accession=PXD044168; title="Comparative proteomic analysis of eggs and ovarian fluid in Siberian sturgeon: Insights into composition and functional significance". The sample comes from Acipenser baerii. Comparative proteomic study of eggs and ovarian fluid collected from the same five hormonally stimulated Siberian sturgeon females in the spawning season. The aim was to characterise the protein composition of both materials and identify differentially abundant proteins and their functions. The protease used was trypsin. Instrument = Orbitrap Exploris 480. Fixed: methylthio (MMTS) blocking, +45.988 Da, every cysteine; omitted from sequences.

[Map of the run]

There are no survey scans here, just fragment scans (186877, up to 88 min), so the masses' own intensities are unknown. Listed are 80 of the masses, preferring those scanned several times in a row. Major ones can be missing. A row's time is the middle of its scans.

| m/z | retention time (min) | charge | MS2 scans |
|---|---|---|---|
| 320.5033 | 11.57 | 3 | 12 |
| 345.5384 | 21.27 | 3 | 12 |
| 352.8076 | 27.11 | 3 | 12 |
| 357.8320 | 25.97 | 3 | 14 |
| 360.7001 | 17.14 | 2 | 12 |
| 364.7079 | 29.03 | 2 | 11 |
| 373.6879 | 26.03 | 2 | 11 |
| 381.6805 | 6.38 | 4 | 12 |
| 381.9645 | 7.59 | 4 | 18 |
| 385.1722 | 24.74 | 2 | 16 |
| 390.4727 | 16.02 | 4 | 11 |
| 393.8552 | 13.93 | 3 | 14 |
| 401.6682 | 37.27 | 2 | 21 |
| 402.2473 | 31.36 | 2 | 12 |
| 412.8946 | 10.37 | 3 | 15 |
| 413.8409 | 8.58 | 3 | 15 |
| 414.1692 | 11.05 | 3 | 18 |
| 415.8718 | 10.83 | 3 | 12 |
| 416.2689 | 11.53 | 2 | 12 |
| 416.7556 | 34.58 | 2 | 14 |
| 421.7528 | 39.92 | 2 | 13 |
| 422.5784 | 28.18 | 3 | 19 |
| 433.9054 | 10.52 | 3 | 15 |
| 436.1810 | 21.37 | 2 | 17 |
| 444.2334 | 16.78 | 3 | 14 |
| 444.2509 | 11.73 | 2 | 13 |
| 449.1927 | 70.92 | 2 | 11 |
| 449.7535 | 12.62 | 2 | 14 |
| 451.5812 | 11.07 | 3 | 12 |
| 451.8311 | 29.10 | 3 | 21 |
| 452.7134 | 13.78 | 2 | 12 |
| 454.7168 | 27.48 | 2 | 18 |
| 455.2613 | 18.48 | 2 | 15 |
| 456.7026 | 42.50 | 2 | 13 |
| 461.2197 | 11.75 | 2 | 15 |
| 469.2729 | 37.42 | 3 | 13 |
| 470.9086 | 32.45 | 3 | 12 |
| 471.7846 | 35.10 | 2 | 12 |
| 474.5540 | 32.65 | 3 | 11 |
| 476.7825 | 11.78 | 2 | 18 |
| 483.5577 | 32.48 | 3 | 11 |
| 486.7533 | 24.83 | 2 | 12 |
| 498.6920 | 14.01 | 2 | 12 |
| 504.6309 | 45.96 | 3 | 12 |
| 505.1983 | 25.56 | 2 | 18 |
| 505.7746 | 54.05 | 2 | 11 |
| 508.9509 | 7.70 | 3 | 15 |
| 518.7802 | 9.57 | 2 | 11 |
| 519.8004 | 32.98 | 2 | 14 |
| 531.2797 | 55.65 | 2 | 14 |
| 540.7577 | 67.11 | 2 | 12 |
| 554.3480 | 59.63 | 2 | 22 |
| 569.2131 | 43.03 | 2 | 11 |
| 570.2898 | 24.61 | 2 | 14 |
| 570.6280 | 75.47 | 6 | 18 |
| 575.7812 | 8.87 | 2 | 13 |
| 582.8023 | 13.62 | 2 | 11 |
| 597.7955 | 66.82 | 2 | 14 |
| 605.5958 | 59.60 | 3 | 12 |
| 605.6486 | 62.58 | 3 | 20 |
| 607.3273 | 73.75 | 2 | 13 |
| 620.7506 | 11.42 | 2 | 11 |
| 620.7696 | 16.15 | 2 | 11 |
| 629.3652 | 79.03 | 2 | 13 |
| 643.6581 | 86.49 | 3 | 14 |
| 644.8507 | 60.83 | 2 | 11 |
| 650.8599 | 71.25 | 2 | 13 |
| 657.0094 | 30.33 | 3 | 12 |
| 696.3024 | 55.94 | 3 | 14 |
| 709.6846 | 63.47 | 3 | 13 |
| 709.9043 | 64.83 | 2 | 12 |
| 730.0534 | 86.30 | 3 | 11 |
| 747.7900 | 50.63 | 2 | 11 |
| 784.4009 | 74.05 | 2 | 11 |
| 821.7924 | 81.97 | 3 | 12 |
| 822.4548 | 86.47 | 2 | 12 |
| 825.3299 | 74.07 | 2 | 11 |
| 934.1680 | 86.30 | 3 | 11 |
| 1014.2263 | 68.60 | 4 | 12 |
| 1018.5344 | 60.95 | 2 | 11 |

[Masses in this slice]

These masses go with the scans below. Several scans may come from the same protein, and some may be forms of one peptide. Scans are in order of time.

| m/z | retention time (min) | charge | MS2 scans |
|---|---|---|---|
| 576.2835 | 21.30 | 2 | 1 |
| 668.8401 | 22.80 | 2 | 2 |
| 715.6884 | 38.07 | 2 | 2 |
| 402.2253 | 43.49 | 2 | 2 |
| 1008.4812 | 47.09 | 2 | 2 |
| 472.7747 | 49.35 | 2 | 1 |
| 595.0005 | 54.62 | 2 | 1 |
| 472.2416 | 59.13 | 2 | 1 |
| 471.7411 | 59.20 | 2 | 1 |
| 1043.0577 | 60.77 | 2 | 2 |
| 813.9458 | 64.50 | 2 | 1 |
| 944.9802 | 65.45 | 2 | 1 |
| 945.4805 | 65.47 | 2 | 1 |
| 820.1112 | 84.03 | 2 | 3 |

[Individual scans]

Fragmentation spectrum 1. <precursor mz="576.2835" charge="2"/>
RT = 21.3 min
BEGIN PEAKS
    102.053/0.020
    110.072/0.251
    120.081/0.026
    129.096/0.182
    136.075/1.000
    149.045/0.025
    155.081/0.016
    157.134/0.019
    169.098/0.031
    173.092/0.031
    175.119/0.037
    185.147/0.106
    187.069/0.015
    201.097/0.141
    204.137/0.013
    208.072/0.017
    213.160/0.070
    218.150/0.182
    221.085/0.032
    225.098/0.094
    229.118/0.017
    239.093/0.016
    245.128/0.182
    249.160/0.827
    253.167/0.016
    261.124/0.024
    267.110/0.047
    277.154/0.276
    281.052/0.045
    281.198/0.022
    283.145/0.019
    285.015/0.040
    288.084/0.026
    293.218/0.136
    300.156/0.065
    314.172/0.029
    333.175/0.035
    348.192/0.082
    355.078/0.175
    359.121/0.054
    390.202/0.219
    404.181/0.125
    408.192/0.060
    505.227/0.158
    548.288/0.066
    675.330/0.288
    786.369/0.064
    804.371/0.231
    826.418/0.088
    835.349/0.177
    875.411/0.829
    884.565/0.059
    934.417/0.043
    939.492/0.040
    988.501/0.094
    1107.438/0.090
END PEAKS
Matches: {"YLAEVADGDAK": "high, 99%"}
Fragment ions:
imm Y: 136.075
internal AD: 187.069
y2: 218.150
internal EV: 229.118
a2: 249.160
b2: 277.154
internal DGD: 288.084
internal AEV: 300.156
internal LAE: 314.172
y3: 333.175
b3: 348.192
internal ADGD: 359.121
y4: 390.202
y5: 505.227
y7: 675.330
y8-H2O: 786.369
y8: 804.371
y9: 875.411
b9: 934.417
y10: 988.501

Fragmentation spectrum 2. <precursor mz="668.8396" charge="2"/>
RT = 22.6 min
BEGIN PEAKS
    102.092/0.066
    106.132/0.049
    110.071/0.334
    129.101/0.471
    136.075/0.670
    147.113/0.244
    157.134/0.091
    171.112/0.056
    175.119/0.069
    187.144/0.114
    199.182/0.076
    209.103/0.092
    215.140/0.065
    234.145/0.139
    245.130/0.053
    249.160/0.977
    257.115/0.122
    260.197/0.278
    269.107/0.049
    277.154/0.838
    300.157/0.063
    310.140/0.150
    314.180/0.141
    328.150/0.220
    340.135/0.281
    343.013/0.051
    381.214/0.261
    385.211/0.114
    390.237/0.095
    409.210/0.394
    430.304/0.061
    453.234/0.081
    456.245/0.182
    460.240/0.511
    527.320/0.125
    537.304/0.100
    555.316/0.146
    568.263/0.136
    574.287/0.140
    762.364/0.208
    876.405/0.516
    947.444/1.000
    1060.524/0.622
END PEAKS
Matches: {"YLIANSTNPESK": "high, 99%"}
Fragment ions:
y1-H2O: 129.101
imm Y: 136.075
y1: 147.113
y2: 234.145
a2: 249.160
b2: 277.154
b3: 390.237
y4: 460.240
y5: 574.287
y7: 762.364
y8: 876.405
y9: 947.444
y10: 1060.524

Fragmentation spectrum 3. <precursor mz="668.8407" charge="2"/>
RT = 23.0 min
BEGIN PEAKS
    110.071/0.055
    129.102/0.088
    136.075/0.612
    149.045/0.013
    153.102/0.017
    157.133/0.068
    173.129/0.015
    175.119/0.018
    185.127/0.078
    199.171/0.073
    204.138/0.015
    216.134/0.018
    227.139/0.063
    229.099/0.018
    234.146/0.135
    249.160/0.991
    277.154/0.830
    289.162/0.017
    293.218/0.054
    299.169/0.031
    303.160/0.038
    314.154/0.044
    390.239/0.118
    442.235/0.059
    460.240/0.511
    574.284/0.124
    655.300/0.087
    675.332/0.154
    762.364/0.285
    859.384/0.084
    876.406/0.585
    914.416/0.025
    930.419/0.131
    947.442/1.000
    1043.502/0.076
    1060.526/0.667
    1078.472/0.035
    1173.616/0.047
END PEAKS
The same precursor as scan 2 and at about the same time. Shared peaks include scan 2's b3, y2, y4, y5, y7, y8, y9 and y10.
Matches: {"YLIANSTNPESK": "high, 99%"}
Fragment ions:
y1-H2O: 129.102
imm Y: 136.075
internal IA-CO: 157.133
internal IA: 185.127
y2-H2O: 216.134
y2: 234.146
a2: 249.160
b2: 277.154
internal IAN: 299.169
b3: 390.239
y4: 460.240
y5: 574.284
y6: 675.332
y7: 762.364
y8-NH3: 859.384
y8: 876.406
y9-NH3: 930.419
y9: 947.442
y10-NH3: 1043.502
y10: 1060.526
y11: 1173.616

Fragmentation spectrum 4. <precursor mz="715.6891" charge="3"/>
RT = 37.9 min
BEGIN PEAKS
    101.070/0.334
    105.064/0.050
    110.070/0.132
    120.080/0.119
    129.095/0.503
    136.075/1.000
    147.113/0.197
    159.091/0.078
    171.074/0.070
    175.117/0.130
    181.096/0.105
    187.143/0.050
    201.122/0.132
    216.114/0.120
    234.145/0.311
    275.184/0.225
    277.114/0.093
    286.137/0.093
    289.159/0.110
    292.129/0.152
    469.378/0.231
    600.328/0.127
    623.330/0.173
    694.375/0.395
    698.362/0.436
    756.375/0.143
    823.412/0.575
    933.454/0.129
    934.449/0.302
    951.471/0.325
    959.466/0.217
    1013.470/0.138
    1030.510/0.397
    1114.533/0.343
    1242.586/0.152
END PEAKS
Matches: {"KQTIESSQGAYQEAFEISK selected as M+1": "high, 99%"}
Fragment ions:
imm Q: 101.070
b2-H2O²⁺: 120.080
imm Y: 136.075
y1: 147.113
internal IS: 201.122
y2: 234.145
internal FE: 277.114
internal YQ: 292.129
b5: 600.328
y5: 623.330
y6: 694.375
b7-H2O: 756.375
y7: 823.412
y8-H2O: 933.454
y8-NH3: 934.449
y8: 951.471
b9: 959.466
b10-NH3: 1013.470
b10: 1030.510
y9: 1114.533
y11: 1242.586

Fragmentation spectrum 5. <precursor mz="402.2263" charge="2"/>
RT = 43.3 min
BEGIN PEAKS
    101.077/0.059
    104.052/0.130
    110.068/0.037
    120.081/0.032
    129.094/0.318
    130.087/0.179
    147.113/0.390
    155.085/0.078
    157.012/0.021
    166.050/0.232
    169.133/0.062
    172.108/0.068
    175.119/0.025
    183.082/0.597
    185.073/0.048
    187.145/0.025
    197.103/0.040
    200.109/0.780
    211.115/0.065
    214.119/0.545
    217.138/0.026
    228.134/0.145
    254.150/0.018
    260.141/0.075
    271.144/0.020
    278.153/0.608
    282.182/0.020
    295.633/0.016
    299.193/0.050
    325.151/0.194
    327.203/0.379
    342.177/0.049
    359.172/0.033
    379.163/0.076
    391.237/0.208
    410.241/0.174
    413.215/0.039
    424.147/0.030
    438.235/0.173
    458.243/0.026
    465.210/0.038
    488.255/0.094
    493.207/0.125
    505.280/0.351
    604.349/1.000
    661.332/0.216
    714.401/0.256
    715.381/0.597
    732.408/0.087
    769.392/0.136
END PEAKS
Matches: {"NIANIMK": "fairly high, 85%", "anything else": "very low, 15%"}
Fragment ions:
imm M: 104.052
y1-NH3: 130.087
y1: 147.113
b2: 228.134
y2-H2O: 260.141
y2: 278.153
internal NIM: 359.172
y3: 391.237
b4: 413.215
y4-NH3: 488.255
y4: 505.280

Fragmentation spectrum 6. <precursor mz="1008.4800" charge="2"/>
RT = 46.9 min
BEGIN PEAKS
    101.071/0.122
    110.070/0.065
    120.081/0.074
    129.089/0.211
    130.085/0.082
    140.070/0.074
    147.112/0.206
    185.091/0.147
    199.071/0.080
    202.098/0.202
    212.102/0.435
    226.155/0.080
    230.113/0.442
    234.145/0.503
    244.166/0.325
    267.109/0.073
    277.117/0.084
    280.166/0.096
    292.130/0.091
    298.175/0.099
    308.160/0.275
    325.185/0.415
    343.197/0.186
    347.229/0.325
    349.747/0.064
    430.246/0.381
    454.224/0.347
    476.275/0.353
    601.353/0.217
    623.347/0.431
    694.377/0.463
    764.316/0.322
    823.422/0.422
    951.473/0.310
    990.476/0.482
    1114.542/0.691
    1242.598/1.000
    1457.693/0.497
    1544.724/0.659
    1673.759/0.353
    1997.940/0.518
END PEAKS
Matches: {"QTIESSQGAYQEAFEISK": "high, 99%"}
Fragment ions:
a1: 101.071
imm F: 120.081
y1-NH3: 130.085
y1: 147.112
b2-H2O: 212.102
b2: 230.113
y2: 234.145
internal FE: 277.117
internal YQ: 292.130
b3-H2O: 325.185
b3: 343.197
y3: 347.229
b4-H2O: 454.224
y4: 476.275
y5: 623.347
y6: 694.377
y7: 823.422
y8: 951.473
y9: 1114.542
y11: 1242.598
y13: 1457.693
y14: 1544.724
y15: 1673.759

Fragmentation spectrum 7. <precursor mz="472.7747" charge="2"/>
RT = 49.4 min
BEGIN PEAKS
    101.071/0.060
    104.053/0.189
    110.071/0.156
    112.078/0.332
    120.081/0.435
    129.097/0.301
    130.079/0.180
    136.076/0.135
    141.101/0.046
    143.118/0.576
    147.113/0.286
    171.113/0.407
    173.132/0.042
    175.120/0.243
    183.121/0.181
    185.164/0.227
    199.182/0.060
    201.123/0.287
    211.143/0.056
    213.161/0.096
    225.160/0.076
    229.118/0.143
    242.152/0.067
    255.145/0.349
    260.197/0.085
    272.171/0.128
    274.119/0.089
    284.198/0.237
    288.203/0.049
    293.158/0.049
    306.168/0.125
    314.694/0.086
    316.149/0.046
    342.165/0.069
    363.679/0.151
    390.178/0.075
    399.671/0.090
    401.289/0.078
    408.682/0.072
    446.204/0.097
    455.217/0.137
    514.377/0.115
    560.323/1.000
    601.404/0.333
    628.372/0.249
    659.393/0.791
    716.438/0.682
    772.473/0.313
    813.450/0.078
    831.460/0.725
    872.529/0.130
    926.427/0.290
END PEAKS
Matches: {"LDDSLLLR": "high, 99%"}
Fragment ions:
y1: 175.120
a2: 201.123
b2: 229.118
y2: 288.203
a3: 316.149
y3: 401.289
y4: 514.377
y5: 601.404
y6: 716.438
y7-H2O: 813.450
y7: 831.460

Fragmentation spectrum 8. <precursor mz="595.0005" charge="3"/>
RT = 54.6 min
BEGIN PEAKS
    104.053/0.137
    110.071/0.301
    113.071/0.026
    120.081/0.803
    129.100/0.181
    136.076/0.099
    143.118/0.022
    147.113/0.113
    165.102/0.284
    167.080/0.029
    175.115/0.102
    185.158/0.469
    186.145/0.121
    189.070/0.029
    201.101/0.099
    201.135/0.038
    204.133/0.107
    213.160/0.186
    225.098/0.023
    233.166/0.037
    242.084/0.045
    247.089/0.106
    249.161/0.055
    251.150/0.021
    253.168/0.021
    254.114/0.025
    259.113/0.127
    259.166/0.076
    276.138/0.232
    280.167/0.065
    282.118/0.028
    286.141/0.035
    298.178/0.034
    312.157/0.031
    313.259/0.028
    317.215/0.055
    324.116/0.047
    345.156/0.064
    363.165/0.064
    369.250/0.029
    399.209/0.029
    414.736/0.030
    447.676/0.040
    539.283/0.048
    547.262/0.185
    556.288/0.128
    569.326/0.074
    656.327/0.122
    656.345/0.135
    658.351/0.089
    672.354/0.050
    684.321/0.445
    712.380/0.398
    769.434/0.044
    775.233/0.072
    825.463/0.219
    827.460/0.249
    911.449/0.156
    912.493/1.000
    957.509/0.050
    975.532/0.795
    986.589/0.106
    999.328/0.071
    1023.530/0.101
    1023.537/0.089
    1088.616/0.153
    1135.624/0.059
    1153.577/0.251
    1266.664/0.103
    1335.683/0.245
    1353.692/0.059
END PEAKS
Matches: {"REFNHINLELSLLGK": "high, 99%"}
Fragment ions:
imm H: 110.071
imm F: 120.081
y1: 147.113
y2: 204.133
y3: 317.215
b6²⁺: 399.209
b4: 547.262
a5: 656.327
b5: 684.321
b7: 911.449
y9: 986.589
b9: 1153.577
b10: 1266.664
b11-H2O: 1335.683
b11: 1353.692

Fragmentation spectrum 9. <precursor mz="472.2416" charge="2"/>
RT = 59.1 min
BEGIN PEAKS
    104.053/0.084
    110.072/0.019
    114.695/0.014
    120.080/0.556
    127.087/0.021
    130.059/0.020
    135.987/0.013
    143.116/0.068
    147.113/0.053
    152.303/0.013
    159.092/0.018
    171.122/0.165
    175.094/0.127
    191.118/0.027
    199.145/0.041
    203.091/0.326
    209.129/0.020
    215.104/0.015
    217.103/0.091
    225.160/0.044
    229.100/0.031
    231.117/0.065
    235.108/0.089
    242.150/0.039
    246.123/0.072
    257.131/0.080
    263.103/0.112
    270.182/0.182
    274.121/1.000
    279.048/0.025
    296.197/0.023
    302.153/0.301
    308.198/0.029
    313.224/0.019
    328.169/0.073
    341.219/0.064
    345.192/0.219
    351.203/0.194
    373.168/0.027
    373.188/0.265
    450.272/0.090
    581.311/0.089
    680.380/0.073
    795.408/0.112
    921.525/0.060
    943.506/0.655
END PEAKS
Matches: {"FDVMVFGK selected as M+1": "high, 99%"}
Fragment ions:
imm M: 104.053
imm F: 120.080
y1: 147.113
a2: 235.108
b2: 263.103
y3: 351.203
y4: 450.272
y5: 581.311
y6: 680.380
y7: 795.408

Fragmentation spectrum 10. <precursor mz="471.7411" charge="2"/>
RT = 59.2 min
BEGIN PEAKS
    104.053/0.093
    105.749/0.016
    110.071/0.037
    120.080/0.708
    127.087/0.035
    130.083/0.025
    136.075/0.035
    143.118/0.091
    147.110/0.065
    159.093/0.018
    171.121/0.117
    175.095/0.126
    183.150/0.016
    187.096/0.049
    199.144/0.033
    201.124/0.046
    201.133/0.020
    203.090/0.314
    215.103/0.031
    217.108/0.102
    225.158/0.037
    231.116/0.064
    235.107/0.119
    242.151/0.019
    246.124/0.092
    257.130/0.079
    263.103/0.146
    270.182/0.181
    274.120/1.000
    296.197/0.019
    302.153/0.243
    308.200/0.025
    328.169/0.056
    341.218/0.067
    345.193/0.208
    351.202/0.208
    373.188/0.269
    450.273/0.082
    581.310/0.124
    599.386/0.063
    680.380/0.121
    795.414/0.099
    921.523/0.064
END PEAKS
Matches: {"FDVMVFGK": "high, 99%"}
Fragment ions:
imm M: 104.053
imm F: 120.080
a2: 235.107
b2: 263.103
y3: 351.202
y4: 450.273
y5: 581.310
y6: 680.380
y7: 795.414

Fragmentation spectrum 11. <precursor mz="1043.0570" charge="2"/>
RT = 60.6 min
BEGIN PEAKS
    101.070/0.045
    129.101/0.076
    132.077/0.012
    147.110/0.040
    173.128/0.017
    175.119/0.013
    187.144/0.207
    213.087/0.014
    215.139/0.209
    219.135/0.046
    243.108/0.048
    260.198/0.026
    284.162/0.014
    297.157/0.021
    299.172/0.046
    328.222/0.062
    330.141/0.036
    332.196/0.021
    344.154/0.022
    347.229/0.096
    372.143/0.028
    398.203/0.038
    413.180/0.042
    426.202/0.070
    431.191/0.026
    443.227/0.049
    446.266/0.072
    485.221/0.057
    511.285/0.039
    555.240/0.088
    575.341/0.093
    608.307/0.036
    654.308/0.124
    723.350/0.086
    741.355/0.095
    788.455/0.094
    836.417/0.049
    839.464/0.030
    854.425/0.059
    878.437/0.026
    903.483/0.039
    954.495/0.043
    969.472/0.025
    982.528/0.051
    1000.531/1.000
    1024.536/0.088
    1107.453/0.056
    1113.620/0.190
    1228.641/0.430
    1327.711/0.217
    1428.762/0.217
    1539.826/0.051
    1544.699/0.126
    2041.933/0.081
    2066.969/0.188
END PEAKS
Matches: {"TILSNQTVDIPDNVEVSLK": "high, 99%"}
Fragment ions:
imm Q: 101.070
y1-H2O: 129.101
y1: 147.110
a2: 187.144
internal PD: 213.087
b2: 215.139
internal NQ: 243.108
y2: 260.198
b3: 328.222
internal SNQ: 330.141
internal NQT: 344.154
y3: 347.229
internal PDNV: 426.202
internal SNQT: 431.191
internal LSNQ: 443.227
b5-H2O: 511.285
internal PDNVE: 555.240
y5: 575.341
internal PDNVEV: 654.308
y7: 788.455
b8-H2O: 839.464
y8: 903.483
b9-H2O: 954.495
y9-H2O: 982.528
y9: 1000.531
y10: 1113.620
y11: 1228.641
y12: 1327.711
y13: 1428.762

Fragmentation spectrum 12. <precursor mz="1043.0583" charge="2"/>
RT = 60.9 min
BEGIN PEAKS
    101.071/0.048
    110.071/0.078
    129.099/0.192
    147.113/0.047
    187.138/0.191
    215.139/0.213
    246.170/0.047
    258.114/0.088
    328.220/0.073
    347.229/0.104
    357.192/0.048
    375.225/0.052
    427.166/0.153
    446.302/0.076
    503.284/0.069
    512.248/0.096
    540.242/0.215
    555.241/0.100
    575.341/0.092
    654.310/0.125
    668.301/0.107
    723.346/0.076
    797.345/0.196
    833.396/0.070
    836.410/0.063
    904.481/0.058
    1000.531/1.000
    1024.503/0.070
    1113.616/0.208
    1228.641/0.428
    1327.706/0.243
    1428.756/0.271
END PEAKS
Same precursor as scan 11 and at about the same time. The peaks in common include that scan's y1, y3, y5, y9, y10, y11, y12 and y13.
Matches: {"TILSNQTVDIPDNVEVSLK": "high, 99%"}
Fragment ions:
imm Q: 101.071
y1: 147.113
b2: 215.139
b3: 328.220
y3: 347.229
internal PDNVE: 555.241
y5: 575.341
internal PDNVEV: 654.310
y9: 1000.531
y10: 1113.616
y11: 1228.641
y12: 1327.706
y13: 1428.756

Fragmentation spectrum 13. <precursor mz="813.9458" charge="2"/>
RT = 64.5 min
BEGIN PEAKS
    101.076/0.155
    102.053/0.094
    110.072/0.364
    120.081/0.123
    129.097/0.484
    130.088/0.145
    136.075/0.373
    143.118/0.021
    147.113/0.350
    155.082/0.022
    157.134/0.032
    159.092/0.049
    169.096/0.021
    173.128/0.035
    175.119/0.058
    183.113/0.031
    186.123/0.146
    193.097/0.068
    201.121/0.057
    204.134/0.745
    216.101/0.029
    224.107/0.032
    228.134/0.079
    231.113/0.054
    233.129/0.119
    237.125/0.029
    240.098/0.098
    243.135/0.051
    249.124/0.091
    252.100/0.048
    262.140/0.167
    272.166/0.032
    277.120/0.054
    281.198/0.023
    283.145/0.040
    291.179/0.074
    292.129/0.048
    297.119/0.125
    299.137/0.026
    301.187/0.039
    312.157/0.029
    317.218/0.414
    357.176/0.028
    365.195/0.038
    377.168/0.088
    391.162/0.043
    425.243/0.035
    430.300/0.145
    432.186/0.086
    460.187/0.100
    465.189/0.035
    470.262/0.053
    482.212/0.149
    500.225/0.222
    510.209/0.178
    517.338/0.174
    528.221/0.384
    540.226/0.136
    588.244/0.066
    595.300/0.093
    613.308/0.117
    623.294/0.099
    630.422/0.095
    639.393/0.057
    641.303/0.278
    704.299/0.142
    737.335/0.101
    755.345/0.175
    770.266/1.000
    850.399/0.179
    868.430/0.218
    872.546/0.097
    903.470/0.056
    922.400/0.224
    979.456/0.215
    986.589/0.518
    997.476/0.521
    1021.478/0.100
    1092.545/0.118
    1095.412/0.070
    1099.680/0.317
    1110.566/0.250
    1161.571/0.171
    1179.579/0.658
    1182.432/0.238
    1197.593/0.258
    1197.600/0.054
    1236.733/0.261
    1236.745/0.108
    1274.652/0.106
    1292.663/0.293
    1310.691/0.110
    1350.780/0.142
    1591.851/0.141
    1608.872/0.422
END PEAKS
Compared with scan 8, the neutral mass is about 156.10 Da lighter. Shared peaks include that scan's y1, y2, y3 and y9. Shifted by that mass: that scan's b4 to 391.162 (b3 here), b5 to 528.221 (b4 here), b7 to 755.345 (b6 here), b9 to 997.476 (b8 here), b10 to 1110.566 (b9 here).
Matches: {"EFNHINLELSLLGK": "high, 99%"}
Fragment ions:
imm H: 110.072
imm F: 120.081
y1-NH3: 130.088
y1: 147.113
y2-H2O: 186.123
y2: 204.134
internal IN: 228.134
internal LE: 243.135
a2: 249.124
b2: 277.120
y3: 317.218
internal NLE: 357.176
internal NHI: 365.195
b3: 391.162
y4: 430.300
internal INLE: 470.262
a4: 500.225
b4-H2O: 510.209
y5: 517.338
b4: 528.221
a5: 613.308
b5-H2O: 623.294
y6: 630.422
b5: 641.303
b6-H2O: 737.335
b6: 755.345
b7: 868.430
y8: 872.546
b8-H2O: 979.456
y9: 986.589
b8: 997.476
b9-H2O: 1092.545
y10: 1099.680
b9: 1110.566
b10-H2O: 1179.579
b10: 1197.593
y11: 1236.733
b11-H2O: 1292.663
b11: 1310.691
y12: 1350.780

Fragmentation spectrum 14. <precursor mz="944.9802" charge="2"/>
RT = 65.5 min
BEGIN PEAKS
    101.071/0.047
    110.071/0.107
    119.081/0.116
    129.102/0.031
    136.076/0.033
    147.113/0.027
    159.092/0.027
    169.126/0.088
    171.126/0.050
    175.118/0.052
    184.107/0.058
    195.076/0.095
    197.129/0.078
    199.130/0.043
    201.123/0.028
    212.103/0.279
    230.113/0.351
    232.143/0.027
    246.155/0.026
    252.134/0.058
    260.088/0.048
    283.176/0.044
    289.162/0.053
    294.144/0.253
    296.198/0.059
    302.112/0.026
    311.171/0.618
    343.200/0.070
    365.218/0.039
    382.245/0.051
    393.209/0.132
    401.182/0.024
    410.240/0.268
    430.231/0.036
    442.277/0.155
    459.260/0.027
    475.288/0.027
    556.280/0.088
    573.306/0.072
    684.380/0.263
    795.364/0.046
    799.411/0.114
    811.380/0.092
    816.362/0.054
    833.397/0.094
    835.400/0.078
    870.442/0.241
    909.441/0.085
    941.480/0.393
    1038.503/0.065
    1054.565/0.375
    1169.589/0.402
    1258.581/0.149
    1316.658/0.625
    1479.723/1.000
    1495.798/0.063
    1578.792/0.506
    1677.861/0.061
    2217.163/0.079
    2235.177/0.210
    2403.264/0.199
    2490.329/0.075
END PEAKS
Matches: {"NPVVYFDIAADNQPLGR": "high, 99%"}
Fragment ions:
imm Q: 101.071
imm Y: 136.076
y1: 175.118
a2: 184.107
b2-NH3: 195.076
internal PV: 197.129
b2: 212.103
y2: 232.143
a3: 283.176
b3-NH3: 294.144
internal PVV: 296.198
b3: 311.171
a4: 382.245
b4: 410.240
y4: 442.277
internal PVVY: 459.260
b5-NH3: 556.280
b5: 573.306
y6: 684.380
y7: 799.411
b7: 835.400
y8: 870.442
y9: 941.480
y10: 1054.565
y11: 1169.589
y12: 1316.658
y13: 1479.723
y14: 1578.792
y15: 1677.861
Another precursor seems to contribute: TQLSPAPTGSFHISQLLNSHIQTQVK (3+), giving y1 147.113, b2 230.113, b3 343.200, b4 430.231, y4 475.288, y20 2235.177, y22 2403.264

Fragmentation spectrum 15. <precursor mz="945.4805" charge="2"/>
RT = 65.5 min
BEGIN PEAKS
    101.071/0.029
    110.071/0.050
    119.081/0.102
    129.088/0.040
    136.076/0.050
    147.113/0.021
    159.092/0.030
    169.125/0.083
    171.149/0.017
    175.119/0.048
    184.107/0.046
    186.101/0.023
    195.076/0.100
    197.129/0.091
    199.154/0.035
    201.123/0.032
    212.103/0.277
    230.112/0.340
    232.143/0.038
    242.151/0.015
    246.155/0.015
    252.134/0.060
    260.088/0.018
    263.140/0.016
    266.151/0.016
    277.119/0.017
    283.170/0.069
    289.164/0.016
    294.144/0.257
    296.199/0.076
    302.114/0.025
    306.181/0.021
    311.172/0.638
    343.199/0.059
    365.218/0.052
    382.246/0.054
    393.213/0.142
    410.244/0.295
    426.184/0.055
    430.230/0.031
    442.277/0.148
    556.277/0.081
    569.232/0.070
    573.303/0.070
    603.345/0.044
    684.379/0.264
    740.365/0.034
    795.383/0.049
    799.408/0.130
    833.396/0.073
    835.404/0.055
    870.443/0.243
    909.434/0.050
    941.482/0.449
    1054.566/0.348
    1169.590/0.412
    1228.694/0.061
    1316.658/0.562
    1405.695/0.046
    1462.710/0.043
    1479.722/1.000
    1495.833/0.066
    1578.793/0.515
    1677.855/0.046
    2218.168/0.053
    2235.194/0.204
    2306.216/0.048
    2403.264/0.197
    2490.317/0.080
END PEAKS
Matches: {"NPVVYFDIAADNQPLGR selected as M+1": "high, 99%"}
Fragment ions:
imm Q: 101.071
imm Y: 136.076
y1: 175.119
a2: 184.107
b2-NH3: 195.076
internal PV: 197.129
b2: 212.103
y2: 232.143
internal VY: 263.140
b3-NH3: 294.144
internal PVV: 296.199
b3: 311.172
a4: 382.246
b4-NH3: 393.213
b4: 410.244
y4: 442.277
b5-NH3: 556.277
b5: 573.303
y6: 684.379
y13²⁺: 740.365
y7: 799.408
b7: 835.404
y8: 870.443
y9: 941.482
y10: 1054.566
y11: 1169.590
y12: 1316.658
y13: 1479.722
y14: 1578.793
y15: 1677.855

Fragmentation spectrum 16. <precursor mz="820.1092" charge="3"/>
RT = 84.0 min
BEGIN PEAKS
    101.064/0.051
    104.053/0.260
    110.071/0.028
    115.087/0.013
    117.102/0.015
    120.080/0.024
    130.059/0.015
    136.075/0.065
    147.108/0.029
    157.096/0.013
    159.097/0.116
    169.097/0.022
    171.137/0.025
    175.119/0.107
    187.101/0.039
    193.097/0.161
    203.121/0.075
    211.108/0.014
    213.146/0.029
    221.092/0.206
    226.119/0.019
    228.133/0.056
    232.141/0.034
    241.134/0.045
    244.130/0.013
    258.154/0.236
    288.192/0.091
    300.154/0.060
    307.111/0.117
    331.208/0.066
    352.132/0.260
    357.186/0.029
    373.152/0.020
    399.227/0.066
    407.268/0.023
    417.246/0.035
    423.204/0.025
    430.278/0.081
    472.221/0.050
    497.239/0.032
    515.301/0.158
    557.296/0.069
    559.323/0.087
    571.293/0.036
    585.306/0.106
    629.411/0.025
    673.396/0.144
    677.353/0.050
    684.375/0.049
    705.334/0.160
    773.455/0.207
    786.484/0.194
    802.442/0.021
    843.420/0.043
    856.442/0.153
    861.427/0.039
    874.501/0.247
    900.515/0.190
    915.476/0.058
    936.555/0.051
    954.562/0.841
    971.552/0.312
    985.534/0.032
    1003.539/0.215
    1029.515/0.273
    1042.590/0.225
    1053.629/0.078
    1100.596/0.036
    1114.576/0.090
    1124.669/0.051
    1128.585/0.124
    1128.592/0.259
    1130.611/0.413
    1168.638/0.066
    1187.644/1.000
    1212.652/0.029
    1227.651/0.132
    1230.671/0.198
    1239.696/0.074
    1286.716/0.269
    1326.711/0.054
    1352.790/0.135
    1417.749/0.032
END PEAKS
Matches: {"SVYAHFPINVVVQETGSLVEIR selected as M+1": "high, 99%"}
Fragment ions:
imm H: 110.071
imm F: 120.080
imm Y: 136.075
b2-H2O: 169.097
y1: 175.119
y3: 417.246
y10-H2O²⁺: 557.296
b6: 705.334
y7: 773.455
y8: 874.501
b8: 915.476
y9-H2O: 985.534
y9: 1003.539
b9: 1029.515
a10: 1100.596
y10-NH3: 1114.576
b10: 1128.585
y11-H2O: 1212.652
b11: 1227.651
y11: 1230.671
b12: 1326.711

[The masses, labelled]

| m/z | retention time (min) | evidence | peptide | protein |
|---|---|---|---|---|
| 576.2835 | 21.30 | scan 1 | YLAEVADGDAK | 14-3-3 protein theta (A0A662Z046) |
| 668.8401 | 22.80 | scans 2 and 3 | YLIANSTNPESK | 14-3-3 protein theta (A0A662Z046) |
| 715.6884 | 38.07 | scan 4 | KQTIESSQGAYQEAFEISK selected as M+1 | 14-3-3 protein theta (A0A662Z046) |
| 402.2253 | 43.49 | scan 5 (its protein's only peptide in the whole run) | NIANIMK | ERI3 (rests on one peptide) |
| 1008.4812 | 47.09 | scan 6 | QTIESSQGAYQEAFEISK | 14-3-3 protein theta (A0A662Z046) |
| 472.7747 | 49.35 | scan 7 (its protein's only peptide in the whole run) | LDDSLLLR | Lamina-associated polypeptide 2, isoform beta (A0A662YU19) (rests on one peptide) |
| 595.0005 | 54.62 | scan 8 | REFNHINLELSLLGK | Large ribosomal subunit protein uL6 (A0A444UKI6) |
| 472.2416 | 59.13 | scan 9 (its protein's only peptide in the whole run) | FDVMVFGK selected as M+1 | P2X purinoceptor 7 (A0A444UTB4) (rests on one peptide) |
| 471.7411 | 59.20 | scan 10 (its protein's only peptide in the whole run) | FDVMVFGK | P2X purinoceptor 7 (A0A444UTB4) (rests on one peptide) |
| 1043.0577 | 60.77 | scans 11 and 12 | TILSNQTVDIPDNVEVSLK | Large ribosomal subunit protein uL6 (A0A444UKI6) |
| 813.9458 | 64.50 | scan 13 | EFNHINLELSLLGK | Large ribosomal subunit protein uL6 (A0A444UKI6) |
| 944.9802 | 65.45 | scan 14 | NPVVYFDIAADNQPLGR | PPIF |
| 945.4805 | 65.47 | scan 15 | NPVVYFDIAADNQPLGR selected as M+1 | PPIF |
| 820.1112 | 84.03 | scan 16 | SVYAHFPINVVVQETGSLVEIR selected as M+1 | Large ribosomal subunit protein uL6 (A0A444UKI6) |

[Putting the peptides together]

- Scans 1, 2, 3, 4 and 6: 4 peptides of 14-3-3 protein theta (EOD39_6823, A0A662Z046, Acipenser ruthenus). These scans cover residues 104-115 and 128-157 of its 254 residues.
- Scans 8, 11, 12, 13 and 16: 4 peptides of Large ribosomal subunit protein uL6 (EOD39_12739, A0A444UKI6, Acipenser ruthenus). These scans cover residues 3-21, 36-50 and 94-115 of its 193 residues.